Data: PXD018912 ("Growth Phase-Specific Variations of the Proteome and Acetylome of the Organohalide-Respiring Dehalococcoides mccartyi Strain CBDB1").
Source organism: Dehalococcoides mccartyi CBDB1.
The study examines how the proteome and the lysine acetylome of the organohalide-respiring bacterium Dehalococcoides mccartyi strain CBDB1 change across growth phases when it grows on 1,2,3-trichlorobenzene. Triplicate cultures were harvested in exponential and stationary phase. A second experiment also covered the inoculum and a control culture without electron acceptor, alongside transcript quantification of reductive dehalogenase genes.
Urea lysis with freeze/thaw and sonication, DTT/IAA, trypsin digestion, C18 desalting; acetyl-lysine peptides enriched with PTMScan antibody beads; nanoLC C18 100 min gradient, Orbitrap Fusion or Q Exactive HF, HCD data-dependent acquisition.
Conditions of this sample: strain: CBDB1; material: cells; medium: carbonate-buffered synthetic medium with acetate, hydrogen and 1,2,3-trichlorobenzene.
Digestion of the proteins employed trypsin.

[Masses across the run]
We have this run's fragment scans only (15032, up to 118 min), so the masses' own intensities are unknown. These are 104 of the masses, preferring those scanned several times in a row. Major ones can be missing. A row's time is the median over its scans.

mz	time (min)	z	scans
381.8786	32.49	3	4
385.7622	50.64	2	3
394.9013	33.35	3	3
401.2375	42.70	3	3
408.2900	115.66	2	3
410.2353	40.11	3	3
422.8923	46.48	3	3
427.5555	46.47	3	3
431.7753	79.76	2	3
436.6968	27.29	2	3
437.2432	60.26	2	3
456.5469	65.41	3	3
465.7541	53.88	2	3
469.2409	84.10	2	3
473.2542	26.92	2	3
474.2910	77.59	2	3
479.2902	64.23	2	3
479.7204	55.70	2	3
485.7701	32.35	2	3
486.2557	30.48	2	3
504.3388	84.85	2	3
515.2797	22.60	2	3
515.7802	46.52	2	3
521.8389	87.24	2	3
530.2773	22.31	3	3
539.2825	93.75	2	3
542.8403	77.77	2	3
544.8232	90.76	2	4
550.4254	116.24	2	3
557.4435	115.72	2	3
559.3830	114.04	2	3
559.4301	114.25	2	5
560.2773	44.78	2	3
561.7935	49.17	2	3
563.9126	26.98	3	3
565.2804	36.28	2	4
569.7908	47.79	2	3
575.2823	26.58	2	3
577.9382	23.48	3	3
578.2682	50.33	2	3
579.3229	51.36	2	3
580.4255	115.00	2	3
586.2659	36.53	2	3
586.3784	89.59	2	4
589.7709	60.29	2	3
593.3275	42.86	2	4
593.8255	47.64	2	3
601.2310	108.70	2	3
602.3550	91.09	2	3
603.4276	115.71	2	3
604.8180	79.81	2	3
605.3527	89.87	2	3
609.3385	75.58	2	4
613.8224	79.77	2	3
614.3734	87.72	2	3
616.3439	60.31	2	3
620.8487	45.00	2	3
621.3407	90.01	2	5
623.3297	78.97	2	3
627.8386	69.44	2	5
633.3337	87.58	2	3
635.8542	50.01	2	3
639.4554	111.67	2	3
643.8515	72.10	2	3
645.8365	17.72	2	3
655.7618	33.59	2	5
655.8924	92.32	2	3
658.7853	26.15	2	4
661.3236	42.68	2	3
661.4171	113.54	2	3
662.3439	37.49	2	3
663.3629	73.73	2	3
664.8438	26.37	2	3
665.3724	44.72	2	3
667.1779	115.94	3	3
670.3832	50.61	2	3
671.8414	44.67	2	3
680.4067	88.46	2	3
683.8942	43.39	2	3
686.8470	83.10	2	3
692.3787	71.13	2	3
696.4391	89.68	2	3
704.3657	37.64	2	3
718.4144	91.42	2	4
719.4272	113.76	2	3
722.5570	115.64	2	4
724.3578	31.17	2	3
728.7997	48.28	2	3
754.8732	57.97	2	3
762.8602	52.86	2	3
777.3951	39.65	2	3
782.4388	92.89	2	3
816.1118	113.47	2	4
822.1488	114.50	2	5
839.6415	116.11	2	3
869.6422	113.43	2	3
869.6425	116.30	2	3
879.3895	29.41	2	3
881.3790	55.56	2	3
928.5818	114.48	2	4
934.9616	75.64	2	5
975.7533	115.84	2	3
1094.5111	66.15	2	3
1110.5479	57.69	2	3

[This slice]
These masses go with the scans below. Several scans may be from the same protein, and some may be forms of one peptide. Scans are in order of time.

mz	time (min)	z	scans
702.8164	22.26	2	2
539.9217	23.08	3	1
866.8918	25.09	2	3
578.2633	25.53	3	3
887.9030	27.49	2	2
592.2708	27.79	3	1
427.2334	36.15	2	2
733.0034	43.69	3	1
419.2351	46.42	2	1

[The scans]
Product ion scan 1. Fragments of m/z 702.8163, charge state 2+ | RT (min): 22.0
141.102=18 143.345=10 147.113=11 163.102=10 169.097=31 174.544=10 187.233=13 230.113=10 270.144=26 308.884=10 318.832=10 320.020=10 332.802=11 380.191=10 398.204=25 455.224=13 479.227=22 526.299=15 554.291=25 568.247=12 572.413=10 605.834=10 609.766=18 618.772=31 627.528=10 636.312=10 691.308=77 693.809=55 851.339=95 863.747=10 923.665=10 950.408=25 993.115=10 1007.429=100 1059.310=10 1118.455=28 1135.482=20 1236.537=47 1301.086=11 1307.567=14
Labelled peaks:
a2	141.102
y1	147.113
b2	169.097
int TQ	230.113
b3	270.144
b4-H2O	380.191
b4	398.204
b5	455.224
y4	479.227
a6	526.299
b6	554.291
y10++	568.247
y11-H2O++	609.766
y11++	618.772
y6	691.308
parent-H2O++	693.809
y7	851.339
y8	950.408
y9	1007.429
y10-NH3	1118.455
y10	1135.482
y11	1236.537
y12	1307.567
Rank 1: PATQGVC[Carbamidomethyl]PDC[Carbamidomethyl]ATK
Probability correct: 99%
Close rivals: none in contention

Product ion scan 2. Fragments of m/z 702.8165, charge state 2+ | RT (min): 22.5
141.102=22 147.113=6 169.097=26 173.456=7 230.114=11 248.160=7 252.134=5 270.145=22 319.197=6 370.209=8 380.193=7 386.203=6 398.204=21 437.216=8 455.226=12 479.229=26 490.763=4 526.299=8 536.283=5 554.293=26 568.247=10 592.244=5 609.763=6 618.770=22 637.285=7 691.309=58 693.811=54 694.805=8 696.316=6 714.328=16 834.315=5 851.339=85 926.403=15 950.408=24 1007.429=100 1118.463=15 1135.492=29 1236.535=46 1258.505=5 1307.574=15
The same precursor as scan 1. The peaks in common include scan 1's y7, y8, y9, y10, y10++, y11, y11++ and y12.
Labelled peaks:
a2	141.102
y1	147.113
b2	169.097
int TQ	230.114
y2	248.160
b3-H2O	252.134
b3	270.145
y3	319.197
a4	370.209
b4-H2O	380.193
int TQGV	386.203
b4	398.204
b5-H2O	437.216
b5	455.226
y4	479.229
a6	526.299
b6-H2O	536.283
b6	554.293
y10++	568.247
y11-H2O++	609.763
y11++	618.770
y6	691.309
parent-H2O++	693.811
b7-H2O	696.316
b7	714.328
y7-NH3	834.315
y7	851.339
b9	926.403
y8	950.408
y9	1007.429
y10-NH3	1118.463
y10	1135.492
y11	1236.535
y12	1307.574
Rank 1: PATQGVC[Carbamidomethyl]PDC[Carbamidomethyl]ATK
Probability correct: 99%
Close rivals: none in contention

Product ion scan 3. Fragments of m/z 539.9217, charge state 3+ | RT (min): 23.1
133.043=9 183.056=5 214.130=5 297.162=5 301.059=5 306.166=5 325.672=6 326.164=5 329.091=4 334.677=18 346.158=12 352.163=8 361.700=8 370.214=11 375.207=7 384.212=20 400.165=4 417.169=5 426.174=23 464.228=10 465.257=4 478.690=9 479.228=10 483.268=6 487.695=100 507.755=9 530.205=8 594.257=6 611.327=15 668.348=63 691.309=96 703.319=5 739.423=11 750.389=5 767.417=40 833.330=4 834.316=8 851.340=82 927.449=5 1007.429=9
Compared with scan 2, the neutral mass is about 213.12 Da heavier. Shared peaks include that scan's y4, y6, y7 and y9. Moved by the same mass: that scan's b3 to 483.268 (b5 here), b4 to 611.327 (b6 here), b5 to 668.348 (b7 here), b6 to 767.417 (b8 here), b7 to 927.449 (b9 here).
Labelled peaks:
imm. C(cam)	133.043
b2	214.130
b6-H2O++	297.162
b6++	306.166
b7-H2O++	325.672
b7-NH3++	326.164
b7++	334.677
y6++	346.158
b8-H2O++	375.207
b8++	384.212
y7-H2O++	417.169
y7++	426.174
b9++	464.228
b5-H2O	465.257
y4	479.228
b5	483.268
y5	594.257
b6	611.327
b7	668.348
y6	691.309
a8	739.423
b8-NH3	750.389
b8	767.417
y7-H2O	833.330
y7-NH3	834.316
y7	851.340
b9	927.449
y9	1007.429
Rank 1: GRPATQGVC[Carbamidomethyl]PDC[Carbamidomethyl]ATK
Probability correct: 99%
Close rivals: none in contention

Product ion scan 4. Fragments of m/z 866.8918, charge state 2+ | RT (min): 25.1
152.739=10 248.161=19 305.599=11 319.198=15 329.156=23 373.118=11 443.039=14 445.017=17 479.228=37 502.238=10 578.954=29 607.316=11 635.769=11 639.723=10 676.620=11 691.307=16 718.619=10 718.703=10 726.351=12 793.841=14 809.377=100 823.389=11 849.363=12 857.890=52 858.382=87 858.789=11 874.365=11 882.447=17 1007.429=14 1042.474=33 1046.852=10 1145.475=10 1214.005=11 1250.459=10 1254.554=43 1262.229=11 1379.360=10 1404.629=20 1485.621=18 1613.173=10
Relative to scan 3, this peptide measures about 115.03 Da heavier. Recurring here: that scan's y4, y6 and y9. Shifted by that mass: scan 3's b2 to 329.156 (b3 here), b6 to 726.351 (b7 here), b8 to 882.447 (b9 here), b9 to 1042.474 (b10 here).
Labelled peaks:
y2	248.161
y3	319.198
b3	329.156
int C[Carbamidomethyl]PD	373.118
y4	479.228
y6	691.307
b7	726.351
b15++	793.841
y15++	809.377
parent-H2O++	857.890
parent-NH3++	858.382
b9	882.447
y9	1007.429
b10	1042.474
b12	1254.554
y13	1404.629
b14	1485.621
Rank 1: N[Deamidated]GRPATQGVC[Carbamidomethyl]PDC[Carbamidomethyl]ATK
Probability correct: 99%
Close rivals: none in contention

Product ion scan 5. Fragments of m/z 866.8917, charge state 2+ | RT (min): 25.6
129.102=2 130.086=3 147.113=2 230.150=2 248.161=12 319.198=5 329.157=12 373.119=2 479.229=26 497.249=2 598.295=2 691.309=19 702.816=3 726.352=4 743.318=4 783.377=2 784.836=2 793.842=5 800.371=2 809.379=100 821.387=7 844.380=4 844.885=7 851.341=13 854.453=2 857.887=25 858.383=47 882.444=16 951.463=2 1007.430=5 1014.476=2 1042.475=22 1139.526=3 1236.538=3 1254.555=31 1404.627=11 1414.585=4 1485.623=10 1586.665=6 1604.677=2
The same precursor as scan 4. Shared peaks include scan 4's b15++, y2, y3, y4, y6, y9, y13 and y15++.
Labelled peaks:
y1-H2O	129.102
y1-NH3	130.086
y1	147.113
y2-H2O	230.150
y2	248.161
y3	319.198
b3	329.157
int C[Carbamidomethyl]PD	373.119
y4	479.229
b5	497.249
b6	598.295
y6	691.309
y13++	702.816
b7	726.352
b14++	743.318
b8	783.377
b15-H2O++	784.836
b15++	793.842
y15-H2O++	800.371
y15++	809.379
y7	851.341
a9	854.453
parent-H2O++	857.887
parent-NH3++	858.383
b9	882.444
y9	1007.430
a10	1014.476
b10	1042.475
b11	1139.526
y11	1236.538
b12	1254.555
y13	1404.627
b13	1414.585
b14	1485.623
b15	1586.665
Rank 1: N[Deamidated]GRPATQGVC[Carbamidomethyl]PDC[Carbamidomethyl]ATK
Probability correct: 99%
Close rivals: none in contention

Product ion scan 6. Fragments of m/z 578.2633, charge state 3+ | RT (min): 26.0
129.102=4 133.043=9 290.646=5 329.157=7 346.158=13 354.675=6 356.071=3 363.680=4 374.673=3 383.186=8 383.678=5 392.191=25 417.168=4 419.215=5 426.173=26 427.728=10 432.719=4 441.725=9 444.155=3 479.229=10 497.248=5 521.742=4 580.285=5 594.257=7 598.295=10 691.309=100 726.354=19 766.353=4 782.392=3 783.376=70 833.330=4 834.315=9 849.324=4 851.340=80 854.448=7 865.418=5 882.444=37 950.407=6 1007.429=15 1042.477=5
The same neutral mass as scan 5, in a different charge state and at about the same time. The peaks in common include that scan's b7, b8, b9, b10, y4, y6, y7 and y9.
Labelled peaks:
y1-H2O	129.102
imm. C(cam)	133.043
b6-H2O++	290.646
b3	329.157
y6++	346.158
b7-H2O++	354.675
b7++	363.680
b8-H2O++	383.186
b8-NH3++	383.678
b8++	392.191
y7-H2O++	417.168
y7++	426.173
b9-H2O++	432.719
b9++	441.725
int PDC[Carbamidomethyl]A	444.155
y4	479.229
b5	497.248
b10++	521.742
b6-H2O	580.285
y5	594.257
b6	598.295
y6	691.309
b7	726.354
b8-NH3	766.353
b8	783.376
y7-H2O	833.330
y7-NH3	834.315
y7	851.340
a9	854.448
b9-NH3	865.418
b9	882.444
y8	950.407
y9	1007.429
b10	1042.477
Rank 1: N[Deamidated]GRPATQGVC[Carbamidomethyl]PDC[Carbamidomethyl]ATK
Probability correct: 95%
Close rivals: none in contention

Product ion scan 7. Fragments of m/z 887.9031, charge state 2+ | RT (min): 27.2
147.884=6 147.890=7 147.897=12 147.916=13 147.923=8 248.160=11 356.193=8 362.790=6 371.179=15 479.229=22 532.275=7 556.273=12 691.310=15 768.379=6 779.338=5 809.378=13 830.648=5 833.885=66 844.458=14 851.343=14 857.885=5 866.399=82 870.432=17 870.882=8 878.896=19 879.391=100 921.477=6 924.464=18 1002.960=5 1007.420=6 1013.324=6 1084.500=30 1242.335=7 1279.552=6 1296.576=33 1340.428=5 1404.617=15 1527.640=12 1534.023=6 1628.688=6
Compared with scan 4, this peptide measures about 42.02 Da heavier. Recurring here: scan 4's y2, y4, y6, y9, y13 and y15++. Moved by the same mass: that scan's b3 to 371.179, b7 to 768.379, b9 to 924.464, b10 to 1084.500, b12 to 1296.576.
Labelled peaks:
y2	248.160
b3	371.179
y4	479.229
y6	691.310
b7	768.379
y15++	809.378
y7	851.343
parent-H2O++	878.896
parent-NH3++	879.391
b9	924.464
y9	1007.420
b10	1084.500
b12-NH3	1279.552
b12	1296.576
y13	1404.617
b14	1527.640
b15	1628.688
Rank 1: [Carbamyl]-NGRPATQGVC[Carbamidomethyl]PDC[Carbamidomethyl]ATK
Probability correct: 80%
Close rivals: none in contention

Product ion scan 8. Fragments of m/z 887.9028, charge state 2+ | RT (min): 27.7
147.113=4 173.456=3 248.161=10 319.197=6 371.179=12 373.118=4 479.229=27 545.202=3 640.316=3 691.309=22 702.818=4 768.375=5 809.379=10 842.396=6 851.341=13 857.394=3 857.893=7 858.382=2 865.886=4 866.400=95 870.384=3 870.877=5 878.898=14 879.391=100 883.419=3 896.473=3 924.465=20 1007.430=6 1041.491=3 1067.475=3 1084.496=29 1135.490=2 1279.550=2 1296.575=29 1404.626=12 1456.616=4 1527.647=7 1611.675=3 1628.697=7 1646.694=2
Relative to scan 4, this peptide measures about 42.02 Da heavier. The peaks in common include scan 4's y2, y3, y4, y6, y9, y13 and y15++. Shifted by that mass: scan 4's b3 to 371.179, b7 to 768.375, b9 to 924.465, b10 to 1084.496, b12 to 1296.575.
Labelled peaks:
y1	147.113
y2	248.161
y3	319.197
b3	371.179
int C[Carbamidomethyl]PD	373.118
y4	479.229
int PDC[Carbamidomethyl]AT	545.202
b6	640.316
y6	691.309
y13++	702.818
b7	768.375
y15++	809.379
y7	851.341
parent-H2O++	878.898
parent-NH3++	879.391
a9	896.473
b9	924.465
y9	1007.430
b10-NH3	1067.475
b10	1084.496
y10	1135.490
b12-NH3	1279.550
b12	1296.575
y13	1404.626
b13	1456.616
b14	1527.647
b15-NH3	1611.675
b15	1628.697
Rank 1: [Carbamyl]-NGRPATQGVC[Carbamidomethyl]PDC[Carbamidomethyl]ATK
Probability correct: 85%
Close rivals: none in contention

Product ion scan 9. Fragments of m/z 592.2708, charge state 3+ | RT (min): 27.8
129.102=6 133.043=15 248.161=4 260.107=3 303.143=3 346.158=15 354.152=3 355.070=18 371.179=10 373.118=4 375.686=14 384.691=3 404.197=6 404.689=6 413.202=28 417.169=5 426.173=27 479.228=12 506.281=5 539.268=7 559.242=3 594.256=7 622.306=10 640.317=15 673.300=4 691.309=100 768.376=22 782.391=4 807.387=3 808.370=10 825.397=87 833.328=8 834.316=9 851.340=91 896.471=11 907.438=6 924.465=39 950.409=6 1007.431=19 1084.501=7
Same neutral mass as scan 8, in a different charge state and at about the same time. Shared peaks include scan 8's b7, b9, b10, y2, y4, y6, y7 and y9.
Labelled peaks:
y1-H2O	129.102
imm. C(cam)	133.043
y2	248.161
int VC[Carbamidomethyl]	260.107
y6++	346.158
b3-NH3	354.152
b3	371.179
int C[Carbamidomethyl]PD	373.118
b7-H2O++	375.686
b7++	384.691
b8-H2O++	404.197
b8-NH3++	404.689
b8++	413.202
y7-H2O++	417.169
y7++	426.173
y4	479.228
b5	539.268
y10-H2O++	559.242
y5	594.256
b6-H2O	622.306
b6	640.317
y6-H2O	673.300
y6	691.309
b7	768.376
b8-H2O	807.387
b8-NH3	808.370
b8	825.397
y7-H2O	833.328
y7-NH3	834.316
y7	851.340
a9	896.471
b9-NH3	907.438
b9	924.465
y8	950.409
y9	1007.431
b10	1084.501
Rank 1: [Carbamyl]-NGRPATQGVC[Carbamidomethyl]PDC[Carbamidomethyl]ATK
Probability correct: 80%
Close rivals: none in contention

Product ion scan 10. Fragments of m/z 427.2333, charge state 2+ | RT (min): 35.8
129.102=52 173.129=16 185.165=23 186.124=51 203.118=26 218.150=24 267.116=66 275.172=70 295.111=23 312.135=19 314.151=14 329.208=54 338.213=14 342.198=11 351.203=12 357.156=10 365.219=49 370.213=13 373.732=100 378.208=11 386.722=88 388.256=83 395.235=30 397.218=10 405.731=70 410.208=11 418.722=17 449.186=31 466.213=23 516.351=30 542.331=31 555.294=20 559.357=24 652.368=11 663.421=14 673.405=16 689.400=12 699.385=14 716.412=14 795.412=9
Labelled peaks:
y2	218.150
a2	267.116
y3	275.172
b2	295.111
y4	388.256
parent-CH4SO++	395.235
parent-NH3++	418.722
b3-NH3	449.186
b3	466.213
y5-NH3	542.331
y5	559.357
y6-NH3	689.400
Rank 1: M[Oxidation]FK[Carbamyl]IGKA
Probability correct: 85%
Close rivals: [Carbamyl]-M[Oxidation]FKIGKA [5%]

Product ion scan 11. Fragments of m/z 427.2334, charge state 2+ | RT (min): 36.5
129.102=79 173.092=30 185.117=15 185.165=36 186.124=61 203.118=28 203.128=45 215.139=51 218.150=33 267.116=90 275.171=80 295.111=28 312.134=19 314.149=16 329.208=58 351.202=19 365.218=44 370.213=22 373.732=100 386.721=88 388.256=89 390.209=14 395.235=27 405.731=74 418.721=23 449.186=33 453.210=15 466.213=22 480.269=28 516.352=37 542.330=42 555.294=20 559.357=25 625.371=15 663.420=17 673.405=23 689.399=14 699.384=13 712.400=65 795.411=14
Same precursor as scan 10. Recurring here: that scan's b2, b3, y2, y3, y4 and y5.
Labelled peaks:
y2	218.150
a2	267.116
y3	275.171
b2	295.111
y4	388.256
parent-CH4SO++	395.235
parent-NH3++	418.721
b3-NH3	449.186
b3	466.213
y5-NH3	542.330
y5	559.357
y6-NH3	689.399
Rank 1: M[Oxidation]FK[Carbamyl]IGKA
Probability correct: 85%
Close rivals: [Carbamyl]-M[Oxidation]FKIGKA [5%]

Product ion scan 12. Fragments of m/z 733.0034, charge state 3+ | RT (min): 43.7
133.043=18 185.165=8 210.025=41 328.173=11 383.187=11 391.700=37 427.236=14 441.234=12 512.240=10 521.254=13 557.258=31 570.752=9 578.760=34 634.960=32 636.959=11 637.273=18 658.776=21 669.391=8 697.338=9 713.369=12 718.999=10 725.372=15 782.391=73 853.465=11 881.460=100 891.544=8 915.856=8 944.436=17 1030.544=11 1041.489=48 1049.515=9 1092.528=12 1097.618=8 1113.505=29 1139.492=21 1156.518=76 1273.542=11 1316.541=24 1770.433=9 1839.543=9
Labelled peaks:
imm. C(cam)	133.043
b3	328.173
b8-NH3++	383.187
b8++	391.700
b9++	441.234
b10-H2O++	512.240
b10++	521.254
y9++	578.760
y10++	658.776
y5	713.369
b7	725.372
b8	782.391
a9	853.465
b9	881.460
y7	944.436
b10	1041.489
y9-NH3	1139.492
y9	1156.518
y10	1316.541
Rank 1: NGRPATQGVC[Carbamidomethyl]PDC[Carbamidomethyl]ATK[Carbamyl]M[Oxidation]FK
Probability correct: 35%
Close rivals: none in contention

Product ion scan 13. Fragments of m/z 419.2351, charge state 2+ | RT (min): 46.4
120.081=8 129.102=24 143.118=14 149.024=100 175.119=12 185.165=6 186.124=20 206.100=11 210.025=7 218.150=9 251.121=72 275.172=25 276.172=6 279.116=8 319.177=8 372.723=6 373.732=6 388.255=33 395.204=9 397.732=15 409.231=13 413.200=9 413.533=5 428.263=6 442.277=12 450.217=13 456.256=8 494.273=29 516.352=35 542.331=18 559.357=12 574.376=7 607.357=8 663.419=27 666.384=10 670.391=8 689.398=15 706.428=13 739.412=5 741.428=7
Relative to scan 10, the neutral mass is about 16.00 Da lighter. The peaks in common include scan 10's y2, y3, y4 and y5. Shifted by that mass: that scan's b2 to 279.116, b3 to 450.217.
Labelled peaks:
imm. F	120.081
y2	218.150
a2	251.121
y3	275.172
b2	279.116
y4	388.255
b3	450.217
y5-NH3	542.331
y5	559.357
y6-NH3	689.398
y6	706.428
Rank 1: MFK[Carbamyl]IGKA
Probability correct: 90%
Close rivals: none in contention

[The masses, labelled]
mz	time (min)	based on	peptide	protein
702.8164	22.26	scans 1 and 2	PATQGVC[Carbamidomethyl]PDC[Carbamidomethyl]ATK	DUF5679 domain-containing protein (A0A142VBG2)
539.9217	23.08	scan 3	GRPATQGVC[Carbamidomethyl]PDC[Carbamidomethyl]ATK	DUF5679 domain-containing protein (A0A142VBG2)
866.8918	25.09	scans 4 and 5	N[Deamidated]GRPATQGVC[Carbamidomethyl]PDC[Carbamidomethyl]ATK	DUF5679 domain-containing protein (A0A142VBG2)
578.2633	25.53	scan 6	N[Deamidated]GRPATQGVC[Carbamidomethyl]PDC[Carbamidomethyl]ATK	DUF5679 domain-containing protein (A0A142VBG2)
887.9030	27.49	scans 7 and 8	[Carbamyl]-NGRPATQGVC[Carbamidomethyl]PDC[Carbamidomethyl]ATK	DUF5679 domain-containing protein (A0A142VBG2)
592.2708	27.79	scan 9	[Carbamyl]-NGRPATQGVC[Carbamidomethyl]PDC[Carbamidomethyl]ATK (uncertain)	DUF5679 domain-containing protein (A0A142VBG2), if the peptide is right
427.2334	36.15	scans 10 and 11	M[Oxidation]FK[Carbamyl]IGKA (site uncertain)	DUF5679 domain-containing protein (A0A142VBG2)
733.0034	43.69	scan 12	NGRPATQGVC[Carbamidomethyl]PDC[Carbamidomethyl]ATK[Carbamyl]M[Oxidation]FK (only a guess)	DUF5679 domain-containing protein (A0A142VBG2), if the peptide is right
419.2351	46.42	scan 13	MFK[Carbamyl]IGKA	DUF5679 domain-containing protein (A0A142VBG2)

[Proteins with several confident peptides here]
- Scans 1, 2, 3, 4, 5, 6, 8, 10, 11 and 13: 4 peptides of DUF5679 domain-containing protein (C1G86_1334, A0A142VBG2). These scans cover residues 24-46 of its 46 residues. Scans 7, 9 and 12 may belong here too.